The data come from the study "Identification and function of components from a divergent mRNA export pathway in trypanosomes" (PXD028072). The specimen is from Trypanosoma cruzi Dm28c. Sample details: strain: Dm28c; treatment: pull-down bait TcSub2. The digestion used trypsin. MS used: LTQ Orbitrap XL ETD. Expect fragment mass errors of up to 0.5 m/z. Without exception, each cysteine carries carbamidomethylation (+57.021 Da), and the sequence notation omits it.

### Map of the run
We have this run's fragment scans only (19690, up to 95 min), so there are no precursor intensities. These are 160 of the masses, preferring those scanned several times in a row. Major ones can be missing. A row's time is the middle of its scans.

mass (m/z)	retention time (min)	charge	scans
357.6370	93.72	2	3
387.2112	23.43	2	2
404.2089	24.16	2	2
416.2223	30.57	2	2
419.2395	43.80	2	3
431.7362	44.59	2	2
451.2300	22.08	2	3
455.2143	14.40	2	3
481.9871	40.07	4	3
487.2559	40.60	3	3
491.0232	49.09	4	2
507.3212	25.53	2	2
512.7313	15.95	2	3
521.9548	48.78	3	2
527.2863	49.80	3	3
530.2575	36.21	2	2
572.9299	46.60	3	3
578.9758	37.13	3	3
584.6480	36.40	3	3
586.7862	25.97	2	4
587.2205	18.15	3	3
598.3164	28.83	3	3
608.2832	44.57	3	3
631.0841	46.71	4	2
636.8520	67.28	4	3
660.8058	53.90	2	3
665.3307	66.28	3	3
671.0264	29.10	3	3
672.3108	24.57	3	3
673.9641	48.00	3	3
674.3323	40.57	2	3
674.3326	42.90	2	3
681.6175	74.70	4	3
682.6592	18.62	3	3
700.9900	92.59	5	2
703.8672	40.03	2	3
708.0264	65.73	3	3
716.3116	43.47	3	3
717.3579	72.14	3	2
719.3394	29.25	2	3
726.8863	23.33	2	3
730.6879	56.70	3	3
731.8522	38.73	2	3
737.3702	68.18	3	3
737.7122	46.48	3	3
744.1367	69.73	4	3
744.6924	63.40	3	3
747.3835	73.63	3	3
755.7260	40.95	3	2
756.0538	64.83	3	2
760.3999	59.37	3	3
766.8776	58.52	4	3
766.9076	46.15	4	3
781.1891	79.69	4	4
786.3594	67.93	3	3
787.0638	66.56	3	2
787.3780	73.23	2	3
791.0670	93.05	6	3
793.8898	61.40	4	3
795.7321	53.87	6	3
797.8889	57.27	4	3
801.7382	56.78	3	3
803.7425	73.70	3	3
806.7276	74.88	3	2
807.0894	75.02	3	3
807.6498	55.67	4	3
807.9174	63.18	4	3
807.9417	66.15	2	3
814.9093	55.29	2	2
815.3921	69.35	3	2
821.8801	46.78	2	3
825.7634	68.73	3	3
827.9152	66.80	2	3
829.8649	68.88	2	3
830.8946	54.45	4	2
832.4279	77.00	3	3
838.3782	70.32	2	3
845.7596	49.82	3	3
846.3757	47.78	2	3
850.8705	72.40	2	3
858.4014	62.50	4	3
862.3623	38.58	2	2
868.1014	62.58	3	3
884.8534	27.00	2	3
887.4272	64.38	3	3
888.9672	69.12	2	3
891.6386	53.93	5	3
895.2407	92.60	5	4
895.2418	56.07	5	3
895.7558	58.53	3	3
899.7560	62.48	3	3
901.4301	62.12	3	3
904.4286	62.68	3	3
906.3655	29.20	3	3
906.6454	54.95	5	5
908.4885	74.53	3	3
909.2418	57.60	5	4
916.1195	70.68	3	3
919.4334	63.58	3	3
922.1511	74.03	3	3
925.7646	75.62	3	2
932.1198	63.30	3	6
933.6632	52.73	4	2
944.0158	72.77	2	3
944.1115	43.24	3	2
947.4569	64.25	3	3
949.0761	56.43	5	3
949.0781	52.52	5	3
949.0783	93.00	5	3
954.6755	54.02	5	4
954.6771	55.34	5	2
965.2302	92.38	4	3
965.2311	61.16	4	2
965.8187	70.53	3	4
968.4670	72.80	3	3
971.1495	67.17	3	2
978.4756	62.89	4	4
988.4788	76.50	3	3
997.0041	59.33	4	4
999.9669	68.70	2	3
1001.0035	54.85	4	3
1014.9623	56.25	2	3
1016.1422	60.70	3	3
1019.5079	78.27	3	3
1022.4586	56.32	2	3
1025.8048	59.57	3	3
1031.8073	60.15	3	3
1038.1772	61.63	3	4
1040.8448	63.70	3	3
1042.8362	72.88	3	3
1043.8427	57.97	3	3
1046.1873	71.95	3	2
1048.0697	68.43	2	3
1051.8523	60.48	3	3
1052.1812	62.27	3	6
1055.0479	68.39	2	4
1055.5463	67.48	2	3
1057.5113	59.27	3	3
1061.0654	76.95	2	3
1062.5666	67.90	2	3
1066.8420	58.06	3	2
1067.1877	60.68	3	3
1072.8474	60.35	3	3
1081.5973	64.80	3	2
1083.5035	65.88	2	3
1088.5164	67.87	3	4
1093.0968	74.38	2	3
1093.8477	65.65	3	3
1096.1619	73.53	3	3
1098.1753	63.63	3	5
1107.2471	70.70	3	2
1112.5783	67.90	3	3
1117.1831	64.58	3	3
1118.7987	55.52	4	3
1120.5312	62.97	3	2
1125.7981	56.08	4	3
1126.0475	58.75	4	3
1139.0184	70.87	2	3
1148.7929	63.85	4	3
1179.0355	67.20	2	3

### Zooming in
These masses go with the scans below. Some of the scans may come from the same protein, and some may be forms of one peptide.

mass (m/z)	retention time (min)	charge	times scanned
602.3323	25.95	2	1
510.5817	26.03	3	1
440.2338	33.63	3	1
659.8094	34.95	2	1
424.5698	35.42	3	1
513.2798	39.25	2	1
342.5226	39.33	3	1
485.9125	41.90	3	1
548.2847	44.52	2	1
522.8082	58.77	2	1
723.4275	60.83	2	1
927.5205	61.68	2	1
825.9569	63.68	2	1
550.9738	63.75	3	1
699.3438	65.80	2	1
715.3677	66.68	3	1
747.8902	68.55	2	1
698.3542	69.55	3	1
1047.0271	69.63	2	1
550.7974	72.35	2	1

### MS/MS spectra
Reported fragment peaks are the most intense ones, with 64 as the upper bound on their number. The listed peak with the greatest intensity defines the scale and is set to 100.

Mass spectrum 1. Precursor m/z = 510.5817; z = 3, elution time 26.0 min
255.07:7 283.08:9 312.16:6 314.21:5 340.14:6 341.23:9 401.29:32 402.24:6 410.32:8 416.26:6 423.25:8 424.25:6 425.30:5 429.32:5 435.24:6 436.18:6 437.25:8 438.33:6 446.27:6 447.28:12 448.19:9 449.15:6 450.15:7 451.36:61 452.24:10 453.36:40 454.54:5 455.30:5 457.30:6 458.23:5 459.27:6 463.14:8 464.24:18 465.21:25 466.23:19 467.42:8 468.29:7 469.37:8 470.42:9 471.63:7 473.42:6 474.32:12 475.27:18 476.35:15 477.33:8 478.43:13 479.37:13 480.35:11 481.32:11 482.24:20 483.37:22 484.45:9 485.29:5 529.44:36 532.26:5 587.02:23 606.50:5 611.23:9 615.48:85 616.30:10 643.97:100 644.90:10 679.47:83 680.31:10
Fragment matches: 283.08: b4-H2O; 340.14: b5-H2O; 416.26: y3; 451.36: y8^2; 453.36: y14^3; 529.44: y10^2; 587.02: y11^2; 615.48: y12^2; 643.97: y13^2; 679.47: y14^2
Best match: GDAGGDGVGAENNIKR
Probability correct: 90%

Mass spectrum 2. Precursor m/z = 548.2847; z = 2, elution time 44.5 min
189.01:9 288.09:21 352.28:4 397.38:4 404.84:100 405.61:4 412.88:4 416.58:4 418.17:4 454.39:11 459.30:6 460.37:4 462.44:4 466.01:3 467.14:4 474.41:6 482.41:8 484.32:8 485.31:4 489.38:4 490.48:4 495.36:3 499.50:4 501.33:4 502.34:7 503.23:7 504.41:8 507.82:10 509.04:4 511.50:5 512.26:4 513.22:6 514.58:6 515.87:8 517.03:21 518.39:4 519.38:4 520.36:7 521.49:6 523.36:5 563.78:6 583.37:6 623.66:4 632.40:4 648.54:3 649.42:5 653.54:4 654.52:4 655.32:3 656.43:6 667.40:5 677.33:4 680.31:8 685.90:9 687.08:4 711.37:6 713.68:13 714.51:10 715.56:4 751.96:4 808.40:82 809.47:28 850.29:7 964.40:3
Fragment matches: 189.01: b2; 288.09: b3; 404.84: y8^2; 454.39: y9^2; 484.32: y4; 513.22: b6; 583.37: y5; 711.37: y7; 808.40: y8; 809.47: y8 isotope
Best match: MGVPGAVQSHL
Probability correct: 99%

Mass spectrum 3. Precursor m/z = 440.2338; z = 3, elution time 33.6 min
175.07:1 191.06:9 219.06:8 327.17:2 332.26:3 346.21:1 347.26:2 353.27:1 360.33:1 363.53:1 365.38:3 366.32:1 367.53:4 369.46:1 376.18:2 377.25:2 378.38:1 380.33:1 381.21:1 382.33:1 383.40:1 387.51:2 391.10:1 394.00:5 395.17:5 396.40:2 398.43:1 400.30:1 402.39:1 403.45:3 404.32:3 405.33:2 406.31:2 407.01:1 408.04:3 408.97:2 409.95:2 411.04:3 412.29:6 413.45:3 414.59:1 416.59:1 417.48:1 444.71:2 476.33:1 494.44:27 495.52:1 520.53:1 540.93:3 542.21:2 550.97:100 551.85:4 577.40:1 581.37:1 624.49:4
Fragment matches: 191.06: a2; 219.06: b2; 332.26: b3; 494.44: y8^2; 550.97: y9^2; 624.49: y10^2
Best match: AFLVNQADRER
Probability correct: 90%

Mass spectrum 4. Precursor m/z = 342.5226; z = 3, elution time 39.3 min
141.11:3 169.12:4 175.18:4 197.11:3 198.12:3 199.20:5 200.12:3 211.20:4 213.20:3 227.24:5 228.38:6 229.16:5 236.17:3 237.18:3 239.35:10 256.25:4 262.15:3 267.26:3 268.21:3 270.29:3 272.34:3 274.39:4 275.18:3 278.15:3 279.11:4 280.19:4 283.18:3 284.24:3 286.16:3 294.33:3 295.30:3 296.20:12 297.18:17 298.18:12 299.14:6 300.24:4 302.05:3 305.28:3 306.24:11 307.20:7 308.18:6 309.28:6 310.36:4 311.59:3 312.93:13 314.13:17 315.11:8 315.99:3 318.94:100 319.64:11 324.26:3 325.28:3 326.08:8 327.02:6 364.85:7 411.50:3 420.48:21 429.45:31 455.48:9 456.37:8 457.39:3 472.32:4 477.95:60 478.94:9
Fragment matches: 169.12: b2; 175.18: y1; 314.13: y3-NH3; 318.94: y8^3; 429.45: y7^2; 477.95: y8^2
Best match: APELHFGVR
Probability correct: 98%

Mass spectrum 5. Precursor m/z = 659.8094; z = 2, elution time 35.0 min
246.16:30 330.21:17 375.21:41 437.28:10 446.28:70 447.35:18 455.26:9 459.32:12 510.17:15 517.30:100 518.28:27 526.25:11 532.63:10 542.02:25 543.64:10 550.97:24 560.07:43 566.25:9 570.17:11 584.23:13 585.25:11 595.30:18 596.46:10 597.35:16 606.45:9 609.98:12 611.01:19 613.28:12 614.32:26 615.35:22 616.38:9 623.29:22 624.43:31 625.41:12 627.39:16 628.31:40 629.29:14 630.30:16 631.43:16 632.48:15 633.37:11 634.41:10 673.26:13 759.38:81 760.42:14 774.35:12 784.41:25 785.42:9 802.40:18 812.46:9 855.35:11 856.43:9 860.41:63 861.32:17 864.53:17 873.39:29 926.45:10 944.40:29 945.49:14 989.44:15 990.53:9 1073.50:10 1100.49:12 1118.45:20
Fragment matches: 246.16: y2; 330.21: b3; 375.21: y3; 446.28: y4; 447.35: y4 isotope; 459.32: b4; 517.30: y5; 518.28: y5 isotope; 560.07: y10^2 or b5; 624.43: y11^2; 673.26: b6; 759.38: y7; 760.42: y7 isotope; 784.41: b7-H2O; 785.42: b7-H2O isotope; 802.40: b7; 855.35: b8-H2O; 860.41: y8; 861.32: y8 isotope; 873.39: b8; 926.45: b9-H2O; 944.40: b9; 945.49: b9 isotope; 989.44: y9; 990.53: y9 isotope; 1073.50: b10; 1100.49: y10-H2O; 1118.45: y10
Best match: AEEETLEAAEAR
Probability correct: 99%

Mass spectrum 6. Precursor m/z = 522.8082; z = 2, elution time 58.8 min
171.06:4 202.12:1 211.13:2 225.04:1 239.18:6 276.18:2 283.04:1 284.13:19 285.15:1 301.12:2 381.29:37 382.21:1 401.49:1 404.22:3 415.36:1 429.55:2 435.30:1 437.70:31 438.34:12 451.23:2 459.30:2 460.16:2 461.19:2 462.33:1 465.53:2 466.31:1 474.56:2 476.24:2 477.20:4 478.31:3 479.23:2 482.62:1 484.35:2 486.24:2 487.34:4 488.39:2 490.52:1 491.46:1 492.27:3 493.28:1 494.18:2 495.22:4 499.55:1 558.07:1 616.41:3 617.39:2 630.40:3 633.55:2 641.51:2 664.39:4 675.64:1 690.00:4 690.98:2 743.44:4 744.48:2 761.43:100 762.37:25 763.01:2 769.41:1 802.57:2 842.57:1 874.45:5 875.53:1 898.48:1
Fragment matches: 171.06: b2; 284.13: b3; 381.29: b4; 382.21: b4 isotope; 404.22: y3; 437.70: y7^2; 641.51: b6; 664.39: y5; 743.44: y6-H2O; 761.43: y6; 762.37: y6 isotope; 874.45: y7; 875.53: y7 isotope
Best match: GLLPFIQEK
Probability correct: 99%

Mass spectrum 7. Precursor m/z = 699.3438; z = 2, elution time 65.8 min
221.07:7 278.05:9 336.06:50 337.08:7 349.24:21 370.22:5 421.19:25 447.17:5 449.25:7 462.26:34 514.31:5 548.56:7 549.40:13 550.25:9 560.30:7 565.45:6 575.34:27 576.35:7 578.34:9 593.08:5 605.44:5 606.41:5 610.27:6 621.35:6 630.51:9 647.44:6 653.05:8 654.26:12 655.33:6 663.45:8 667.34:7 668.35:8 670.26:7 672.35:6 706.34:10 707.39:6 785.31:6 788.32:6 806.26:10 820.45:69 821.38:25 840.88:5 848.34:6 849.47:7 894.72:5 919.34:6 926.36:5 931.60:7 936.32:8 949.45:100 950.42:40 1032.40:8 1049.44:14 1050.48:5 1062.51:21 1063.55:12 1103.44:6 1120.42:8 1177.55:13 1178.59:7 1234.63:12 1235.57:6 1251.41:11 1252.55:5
Fragment matches: 221.07: b2; 278.05: y2; 336.06: b3; 349.24: y3; 421.19: a4; 449.25: b4; 462.26: y4; 560.30: b5-H2O; 575.34: y5; 576.35: y5 isotope; 578.34: b5; 706.34: y6; 806.26: b7-NH3; 820.45: y7; 821.38: y7 isotope; 919.34: b8-NH3; 936.32: b8; 949.45: y8; 950.42: y8 isotope; 1032.40: b9-NH3; 1049.44: b9; 1050.48: b9 isotope; 1062.51: y9; 1063.55: y9 isotope; 1103.44: b10-NH3; 1120.42: b10; 1177.55: y10; 1178.59: y10 isotope; 1234.63: y11; 1235.57: y11 isotope; 1251.41: b11; 1252.55: b11 isotope
Best match: YGDIENMLLAMK
Probability correct: 99%

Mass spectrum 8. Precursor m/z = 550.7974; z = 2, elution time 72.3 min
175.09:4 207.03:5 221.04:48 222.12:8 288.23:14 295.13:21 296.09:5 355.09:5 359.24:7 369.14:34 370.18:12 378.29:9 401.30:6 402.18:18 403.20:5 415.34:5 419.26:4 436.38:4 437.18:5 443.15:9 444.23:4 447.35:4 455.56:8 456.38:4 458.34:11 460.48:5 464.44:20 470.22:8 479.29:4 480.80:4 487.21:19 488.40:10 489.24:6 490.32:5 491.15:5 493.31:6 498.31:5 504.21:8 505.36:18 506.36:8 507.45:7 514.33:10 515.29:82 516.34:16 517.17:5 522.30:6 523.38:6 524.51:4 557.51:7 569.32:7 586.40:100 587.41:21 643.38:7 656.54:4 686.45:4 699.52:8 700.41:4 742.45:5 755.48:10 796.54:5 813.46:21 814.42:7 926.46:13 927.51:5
Fragment matches: 175.09: y1; 288.23: y2 or b2; 401.30: y3; 402.18: b3; 403.20: b3 isotope; 464.44: y8^2; 515.29: y4 or b4; 586.40: y5; 587.41: y5 isotope; 699.52: y6; 813.46: b7 or y7; 926.46: b8
Best match: (+42.01)-MNNIANLLR
Probability correct: 99%

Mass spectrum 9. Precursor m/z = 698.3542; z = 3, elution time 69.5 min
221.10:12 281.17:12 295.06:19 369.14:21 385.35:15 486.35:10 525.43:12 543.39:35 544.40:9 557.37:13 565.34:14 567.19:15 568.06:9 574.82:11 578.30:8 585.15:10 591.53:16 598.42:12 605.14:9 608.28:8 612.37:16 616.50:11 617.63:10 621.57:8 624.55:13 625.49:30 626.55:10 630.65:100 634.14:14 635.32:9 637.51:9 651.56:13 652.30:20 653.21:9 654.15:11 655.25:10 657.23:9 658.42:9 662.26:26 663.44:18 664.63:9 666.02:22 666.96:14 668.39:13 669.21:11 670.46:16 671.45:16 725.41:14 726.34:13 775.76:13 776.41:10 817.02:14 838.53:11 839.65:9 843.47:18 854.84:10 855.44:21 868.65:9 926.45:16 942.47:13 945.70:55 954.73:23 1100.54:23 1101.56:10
Fragment matches: 385.35: y3; 486.35: y4; 525.43: y5-H2O; 543.39: y5; 544.40: y5 isotope; 625.49: b6; 626.55: b6 isotope; 630.65: y6; 668.39: a7; 843.47: b8; 942.47: b9; 945.70: y17-H2O^2; 954.73: y17^2
Best match: ANPDQVAFVTCFISGTPLR
Probability correct: 99%

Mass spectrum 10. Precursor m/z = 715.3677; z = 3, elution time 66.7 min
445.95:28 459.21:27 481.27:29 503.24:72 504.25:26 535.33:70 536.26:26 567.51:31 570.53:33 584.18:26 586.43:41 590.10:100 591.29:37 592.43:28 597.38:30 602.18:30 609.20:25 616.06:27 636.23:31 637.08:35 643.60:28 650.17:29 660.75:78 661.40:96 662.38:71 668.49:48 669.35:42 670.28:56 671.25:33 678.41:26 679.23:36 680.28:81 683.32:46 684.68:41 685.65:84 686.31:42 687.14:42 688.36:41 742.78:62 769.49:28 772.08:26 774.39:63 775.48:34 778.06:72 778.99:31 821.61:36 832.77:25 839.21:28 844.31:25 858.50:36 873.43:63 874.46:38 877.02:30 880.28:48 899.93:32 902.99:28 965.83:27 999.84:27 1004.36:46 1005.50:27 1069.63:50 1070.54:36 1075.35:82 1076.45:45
Fragment matches: 459.21: b4; 503.24: y4; 504.25: y4 isotope; 535.33: y10^2; 636.23: b12^2; 661.40: y6; 686.31: b13^2; 742.78: b14^2 or y14^2; 774.39: y7; 775.48: y7 isotope; 778.06: b15^2; 821.61: b16^2; 873.43: y8; 874.46: y8 isotope; 899.93: y17^2; 999.84: b19^2; 1004.36: b9; 1005.50: b9 isotope; 1069.63: y10; 1070.54: y10 isotope; 1075.35: b10; 1076.45: b10 isotope
Best match: ANCIDSTLEAPVVIASELNK
Probability correct: 90%

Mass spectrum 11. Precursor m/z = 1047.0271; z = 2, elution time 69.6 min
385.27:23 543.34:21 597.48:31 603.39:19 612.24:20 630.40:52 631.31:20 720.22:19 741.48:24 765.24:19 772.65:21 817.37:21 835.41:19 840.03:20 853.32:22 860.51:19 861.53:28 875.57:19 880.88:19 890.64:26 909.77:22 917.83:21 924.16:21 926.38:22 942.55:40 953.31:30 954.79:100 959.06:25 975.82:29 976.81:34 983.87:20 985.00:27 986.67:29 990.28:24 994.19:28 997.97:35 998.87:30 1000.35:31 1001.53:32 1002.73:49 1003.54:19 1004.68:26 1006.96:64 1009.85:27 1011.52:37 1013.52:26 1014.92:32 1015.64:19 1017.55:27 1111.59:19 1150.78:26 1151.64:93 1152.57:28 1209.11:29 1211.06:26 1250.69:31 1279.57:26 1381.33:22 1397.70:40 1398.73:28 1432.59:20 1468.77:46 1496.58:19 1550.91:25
Same neutral mass as scan 9, at another charge and at about the same time. Recurring here: that scan's b9, y3, y5, y6 and y17^2.
Fragment matches: 385.27: y3; 543.34: y5; 630.40: y6; 631.31: y6 isotope; 890.64: y8; 942.55: b9; 954.79: y17^2; 1011.52: y18^2; 1151.64: y10; 1152.57: y10 isotope; 1250.69: y11; 1397.70: y12; 1398.73: y12 isotope; 1468.77: y13; 1550.91: b14 or y14-NH3
Best match: ANPDQVAFVTCFISGTPLR
Probability correct: 98%

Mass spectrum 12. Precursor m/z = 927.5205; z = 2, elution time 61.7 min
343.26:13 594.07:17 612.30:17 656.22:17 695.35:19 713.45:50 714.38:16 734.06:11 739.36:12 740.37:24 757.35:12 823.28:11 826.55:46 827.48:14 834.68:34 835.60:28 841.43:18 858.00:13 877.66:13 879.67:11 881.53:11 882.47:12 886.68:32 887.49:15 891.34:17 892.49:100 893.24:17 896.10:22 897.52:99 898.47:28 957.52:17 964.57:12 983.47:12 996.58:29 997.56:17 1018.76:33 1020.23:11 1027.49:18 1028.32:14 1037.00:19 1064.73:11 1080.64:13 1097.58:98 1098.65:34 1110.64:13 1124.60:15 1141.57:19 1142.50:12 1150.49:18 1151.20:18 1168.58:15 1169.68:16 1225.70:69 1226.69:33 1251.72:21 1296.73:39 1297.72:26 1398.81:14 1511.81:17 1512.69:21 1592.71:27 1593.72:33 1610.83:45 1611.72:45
Fragment matches: 343.26: y3 or b3; 612.30: b6-NH3; 695.35: y7-H2O; 713.45: y7; 714.38: y7 isotope; 739.36: b8-H2O; 740.37: b8-NH3; 757.35: b8; 826.55: y8; 827.48: y8 isotope; 897.52: y9; 898.47: y9 isotope; 957.52: b10; 996.58: y10; 997.56: y10 isotope; 1080.64: y11-NH3; 1097.58: y11; 1098.65: y11 isotope; 1124.60: b12-NH3; 1141.57: b12; 1142.50: b12 isotope; 1168.58: y12; 1225.70: y13; 1226.69: y13 isotope; 1296.73: y14; 1297.72: y14 isotope; 1398.81: b15; 1511.81: y16 or b16; 1592.71: b17-H2O; 1610.83: b17; 1611.72: b17 isotope
Best match: VQDNTAGATVALGSILVPK
Probability correct: 99%

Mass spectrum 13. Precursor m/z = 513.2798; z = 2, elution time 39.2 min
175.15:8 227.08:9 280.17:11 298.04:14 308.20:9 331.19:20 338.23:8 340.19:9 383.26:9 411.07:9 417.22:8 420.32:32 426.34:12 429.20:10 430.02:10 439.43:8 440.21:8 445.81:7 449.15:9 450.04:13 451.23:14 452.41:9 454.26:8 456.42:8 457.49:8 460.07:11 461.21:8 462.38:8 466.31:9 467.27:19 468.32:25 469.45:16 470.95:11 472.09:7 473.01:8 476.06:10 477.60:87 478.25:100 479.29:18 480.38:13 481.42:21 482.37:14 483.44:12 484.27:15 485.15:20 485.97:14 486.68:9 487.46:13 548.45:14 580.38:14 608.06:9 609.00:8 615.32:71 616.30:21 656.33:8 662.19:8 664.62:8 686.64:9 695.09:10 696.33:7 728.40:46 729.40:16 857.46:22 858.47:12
Same neutral mass as scan 4, at another charge and at about the same time. The peaks in common include that scan's y1, y7^2 and y8^2.
Fragment matches: 175.15: y1; 280.17: b3-H2O; 298.04: b3; 308.20: y5^2; 331.19: y3; 420.32: y7-H2O^2; 429.20: y7^2; 477.60: y8^2; 478.25: y4; 479.29: y4 isotope; 615.32: y5; 616.30: y5 isotope; 728.40: y6; 729.40: y6 isotope; 857.46: y7; 858.47: y7 isotope
Best match: APELHFGVR
Probability correct: 99%

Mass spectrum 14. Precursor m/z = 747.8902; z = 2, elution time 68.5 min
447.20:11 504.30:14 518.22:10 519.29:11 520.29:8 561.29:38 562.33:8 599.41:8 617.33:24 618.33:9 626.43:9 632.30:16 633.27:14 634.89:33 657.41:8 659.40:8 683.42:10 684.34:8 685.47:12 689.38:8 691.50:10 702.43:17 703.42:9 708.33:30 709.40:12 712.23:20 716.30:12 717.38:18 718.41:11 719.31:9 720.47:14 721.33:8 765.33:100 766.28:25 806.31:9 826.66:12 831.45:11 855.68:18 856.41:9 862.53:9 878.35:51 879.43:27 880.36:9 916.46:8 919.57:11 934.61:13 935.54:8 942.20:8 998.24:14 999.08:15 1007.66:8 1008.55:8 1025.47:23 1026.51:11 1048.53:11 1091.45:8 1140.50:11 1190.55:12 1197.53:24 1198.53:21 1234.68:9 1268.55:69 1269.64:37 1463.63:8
Fragment matches: 447.20: y3; 561.29: y4; 562.33: y4 isotope; 617.33: b6; 618.33: b6 isotope; 634.89: y11^2; 691.50: y12^2; 702.43: a7; 708.33: y5; 709.40: y5 isotope; 765.33: y6; 766.28: y6 isotope; 878.35: y7; 879.43: y7 isotope; 916.46: b9-H2O; 934.61: b9; 935.54: b9 isotope; 1025.47: y8; 1026.51: y8 isotope; 1048.53: b10; 1140.50: y9; 1197.53: y10; 1198.53: y10 isotope; 1234.68: b11; 1268.55: y11; 1269.64: y11 isotope
Best match: LIAGDFLGFNWNK
Probability correct: 99%

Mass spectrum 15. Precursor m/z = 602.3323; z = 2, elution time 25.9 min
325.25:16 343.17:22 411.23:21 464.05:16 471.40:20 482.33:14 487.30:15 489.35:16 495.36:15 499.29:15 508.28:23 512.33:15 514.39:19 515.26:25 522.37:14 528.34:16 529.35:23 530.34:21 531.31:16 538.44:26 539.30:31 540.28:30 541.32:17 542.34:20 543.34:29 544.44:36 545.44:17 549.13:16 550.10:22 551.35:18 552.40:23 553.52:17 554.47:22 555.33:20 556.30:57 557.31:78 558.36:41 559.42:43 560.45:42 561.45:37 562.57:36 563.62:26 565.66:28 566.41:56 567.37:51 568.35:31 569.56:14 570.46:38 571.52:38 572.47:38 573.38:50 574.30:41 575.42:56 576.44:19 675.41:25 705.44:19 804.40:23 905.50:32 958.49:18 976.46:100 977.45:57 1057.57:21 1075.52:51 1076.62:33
Fragment matches: 489.35: y5; 512.33: b5-NH3; 529.35: b5; 538.44: y11^2; 542.34: y6-H2O; 543.34: y6-NH3; 675.41: y7; 804.40: y8; 905.50: y9; 958.49: y10-H2O; 976.46: y10; 977.45: y10 isotope; 1057.57: b11; 1075.52: y11; 1076.62: y11 isotope
Best match: KVATEDAATGIK
Probability correct: 99%

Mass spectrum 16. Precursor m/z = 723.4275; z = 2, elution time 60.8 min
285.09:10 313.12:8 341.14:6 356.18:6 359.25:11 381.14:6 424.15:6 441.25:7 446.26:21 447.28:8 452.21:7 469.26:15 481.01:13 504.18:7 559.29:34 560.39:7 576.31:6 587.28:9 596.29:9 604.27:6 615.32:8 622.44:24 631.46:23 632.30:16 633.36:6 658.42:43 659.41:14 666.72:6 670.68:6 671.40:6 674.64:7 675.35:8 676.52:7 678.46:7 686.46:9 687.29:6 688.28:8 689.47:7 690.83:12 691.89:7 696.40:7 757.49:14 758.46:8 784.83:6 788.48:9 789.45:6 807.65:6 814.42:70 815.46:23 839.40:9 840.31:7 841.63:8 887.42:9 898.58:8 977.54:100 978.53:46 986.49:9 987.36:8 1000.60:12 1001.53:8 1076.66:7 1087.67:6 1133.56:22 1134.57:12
Fragment matches: 285.09: a3; 313.12: b3; 341.14: y3-H2O; 359.25: y3; 441.25: a5; 446.26: y4; 447.28: y4 isotope; 452.21: b5-NH3; 469.26: b5; 559.29: y5; 560.39: y5 isotope; 604.27: a6; 615.32: b6-NH3; 622.44: y12-H2O^2; 631.46: y12^2; 632.30: b6; 633.36: b6 isotope; 658.42: y6; 659.41: y6 isotope; 671.40: b7-H2O; 757.49: y7; 758.46: y7 isotope; 788.48: b8; 814.42: y8; 815.46: y8 isotope; 887.42: b9; 977.54: y9; 978.53: y9 isotope; 1000.60: b10; 1001.53: b10 isotope; 1076.66: y10; 1087.67: b11; 1133.56: y11; 1134.57: y11 isotope
Best match: IAQGVYGVVISAIR
Probability correct: 99%

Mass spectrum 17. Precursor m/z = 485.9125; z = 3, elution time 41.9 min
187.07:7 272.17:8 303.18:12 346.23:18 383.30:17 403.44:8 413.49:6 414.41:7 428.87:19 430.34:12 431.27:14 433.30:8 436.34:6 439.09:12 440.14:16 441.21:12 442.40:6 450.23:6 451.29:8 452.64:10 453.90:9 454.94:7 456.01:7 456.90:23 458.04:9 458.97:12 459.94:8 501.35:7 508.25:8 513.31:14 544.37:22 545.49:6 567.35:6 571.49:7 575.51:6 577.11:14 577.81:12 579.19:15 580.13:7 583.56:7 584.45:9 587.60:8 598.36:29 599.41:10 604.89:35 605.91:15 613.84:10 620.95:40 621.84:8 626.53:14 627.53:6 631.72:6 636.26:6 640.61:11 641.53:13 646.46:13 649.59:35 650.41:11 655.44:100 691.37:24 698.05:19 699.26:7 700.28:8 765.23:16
Fragment matches: 303.18: y3; 346.23: y6^2; 383.30: b8^2; 431.27: y4; 456.90: b9^2 or y13^3; 508.25: b5; 513.31: b10^2; 544.37: y5; 545.49: y5 isotope; 579.19: b6; 580.13: b6 isotope; 636.26: b7; 646.46: b13-H2O^2; 655.44: b13^2; 691.37: y6; 765.23: b8
Best match: SHPDAAGEFLQGVK
Probability correct: 99%

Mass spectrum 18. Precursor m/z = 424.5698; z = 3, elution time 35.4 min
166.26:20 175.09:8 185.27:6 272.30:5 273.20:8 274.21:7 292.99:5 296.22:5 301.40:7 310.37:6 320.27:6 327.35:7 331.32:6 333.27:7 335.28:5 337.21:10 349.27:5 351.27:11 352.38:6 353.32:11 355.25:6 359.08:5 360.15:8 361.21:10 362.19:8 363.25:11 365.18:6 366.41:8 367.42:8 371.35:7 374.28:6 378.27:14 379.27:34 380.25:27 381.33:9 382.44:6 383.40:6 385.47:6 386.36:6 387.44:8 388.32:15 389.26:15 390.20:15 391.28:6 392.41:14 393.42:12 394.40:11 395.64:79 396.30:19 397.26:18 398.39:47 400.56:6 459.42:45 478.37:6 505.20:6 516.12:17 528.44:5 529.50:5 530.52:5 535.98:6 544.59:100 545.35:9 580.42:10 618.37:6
Fragment matches: 175.09: y1; 337.21: b4-H2O; 355.25: b4; 366.41: y6^2; 395.64: y11^3; 459.42: y8^2; 516.12: y9^2; 544.59: y10^2
Best match: SPGISVEEAVKR
Probability correct: 90%

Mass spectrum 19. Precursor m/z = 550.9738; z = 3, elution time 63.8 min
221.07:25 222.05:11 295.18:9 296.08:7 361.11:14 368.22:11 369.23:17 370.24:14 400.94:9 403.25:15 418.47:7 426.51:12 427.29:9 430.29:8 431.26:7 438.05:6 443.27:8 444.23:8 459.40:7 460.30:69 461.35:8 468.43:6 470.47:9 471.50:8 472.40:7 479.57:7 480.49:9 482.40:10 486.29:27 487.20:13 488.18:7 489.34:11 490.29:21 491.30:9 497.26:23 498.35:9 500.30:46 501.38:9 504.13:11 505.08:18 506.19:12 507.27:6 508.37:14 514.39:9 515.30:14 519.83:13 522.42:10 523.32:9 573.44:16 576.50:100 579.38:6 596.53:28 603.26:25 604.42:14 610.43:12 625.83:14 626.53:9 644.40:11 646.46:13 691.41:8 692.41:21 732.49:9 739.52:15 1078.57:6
Fragment matches: 403.25: y3; 443.27: y4-NH3; 460.30: y4; 461.35: y4 isotope; 479.57: y9^2; 500.30: b5; 501.38: b5 isotope; 573.44: y5; 576.50: y11^2; 579.38: b6-H2O; 596.53: b12^2; 625.83: y12^2; 644.40: y6; 1078.57: b11
Best match: ATDLVPPEIAALGVER
Probability correct: 99%

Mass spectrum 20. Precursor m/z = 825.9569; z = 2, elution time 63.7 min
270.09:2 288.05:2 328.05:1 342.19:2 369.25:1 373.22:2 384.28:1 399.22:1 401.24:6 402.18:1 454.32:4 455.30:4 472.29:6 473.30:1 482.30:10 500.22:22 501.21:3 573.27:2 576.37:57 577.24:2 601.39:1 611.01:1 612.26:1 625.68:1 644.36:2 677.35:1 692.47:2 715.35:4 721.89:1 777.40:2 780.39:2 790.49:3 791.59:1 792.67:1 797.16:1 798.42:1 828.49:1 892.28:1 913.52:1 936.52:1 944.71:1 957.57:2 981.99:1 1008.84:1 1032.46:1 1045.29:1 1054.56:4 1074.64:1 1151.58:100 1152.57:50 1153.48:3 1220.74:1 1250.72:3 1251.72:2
Fragment matches: 288.05: b3; 401.24: b4; 402.18: b4 isotope; 472.29: a5; 482.30: b5-H2O; 500.22: b5; 501.21: b5 isotope; 576.37: y11^2; 715.35: y7; 790.49: y15^2; 1054.56: y10; 1151.58: y11; 1152.57: y11 isotope; 1250.72: y12; 1251.72: y12 isotope
Best match: ATDLVPPEIAALGVER
Probability correct: 99%

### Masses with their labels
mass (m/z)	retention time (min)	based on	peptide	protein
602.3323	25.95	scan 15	KVATEDAATGIK	Protein kinase (V5BIQ0)
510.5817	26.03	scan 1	GDAGGDGVGAENNIKR	Protein kinase (V5BIQ0)
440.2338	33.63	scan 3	AFLVNQADRER	Spliceosome-associated protein (V5B7R6)
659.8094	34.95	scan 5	AEEETLEAAEAR	Alkylglycerone-phosphate synthase (V5BCB2)
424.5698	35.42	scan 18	SPGISVEEAVKR	Alkylglycerone-phosphate synthase (V5BCB2)
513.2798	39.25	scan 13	APELHFGVR	Protein kinase (V5BIQ0)
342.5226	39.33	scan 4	APELHFGVR	Protein kinase (V5BIQ0)
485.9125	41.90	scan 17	SHPDAAGEFLQGVK	Protein kinase (V5BIQ0)
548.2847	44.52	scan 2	MGVPGAVQSHL	Alkylglycerone-phosphate synthase (V5BCB2)
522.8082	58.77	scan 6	GLLPFIQEK	Alkylglycerone-phosphate synthase (V5BCB2)
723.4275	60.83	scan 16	IAQGVYGVVISAIR	Protein kinase (V5BIQ0)
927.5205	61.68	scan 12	VQDNTAGATVALGSILVPK	Spliceosome-associated protein (V5B7R6)
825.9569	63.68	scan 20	ATDLVPPEIAALGVER	Spliceosome-associated protein (V5B7R6)
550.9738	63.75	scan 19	ATDLVPPEIAALGVER	Spliceosome-associated protein (V5B7R6)
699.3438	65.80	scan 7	YGDIENMLLAMK	Alkylglycerone-phosphate synthase (V5BCB2)
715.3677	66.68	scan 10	ANCIDSTLEAPVVIASELNK	rRNA 2'-O-methyltransferase fibrillarin (V5BFQ9)
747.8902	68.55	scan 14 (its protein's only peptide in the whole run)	LIAGDFLGFNWNK	Uncharacterized protein (V5B5U3) (rests on one peptide)
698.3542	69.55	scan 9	ANPDQVAFVTCFISGTPLR	Spliceosome-associated protein (V5B7R6)
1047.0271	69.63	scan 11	ANPDQVAFVTCFISGTPLR	Spliceosome-associated protein (V5B7R6)
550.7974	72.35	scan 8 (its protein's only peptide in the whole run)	(+42.01)-MNNIANLLR	Proteasome regulatory non-ATPase subunit 11 (V5BMB2) (rests on one peptide)

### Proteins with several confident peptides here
- Scans 1, 4, 13, 15, 16 and 17: 5 peptides of Protein kinase (TCDM_05476, V5BIQ0). These scans cover residues 16-27, 265-278, 354-383 and 526-534 of its 805 residues.
- Scans 2, 5, 6, 7 and 18: 5 peptides of Alkylglycerone-phosphate synthase (TCDM_06263, V5BCB2). These scans cover residues 44-52, 65-76, 251-262, 582-593 and 603-613 of its 613 residues.
- Scans 3, 9, 11, 12, 19 and 20: 4 peptides of Spliceosome-associated protein (TCDM_08475, V5B7R6). These scans cover residues 170-196, 205-223 and 413-431 of its 462 residues.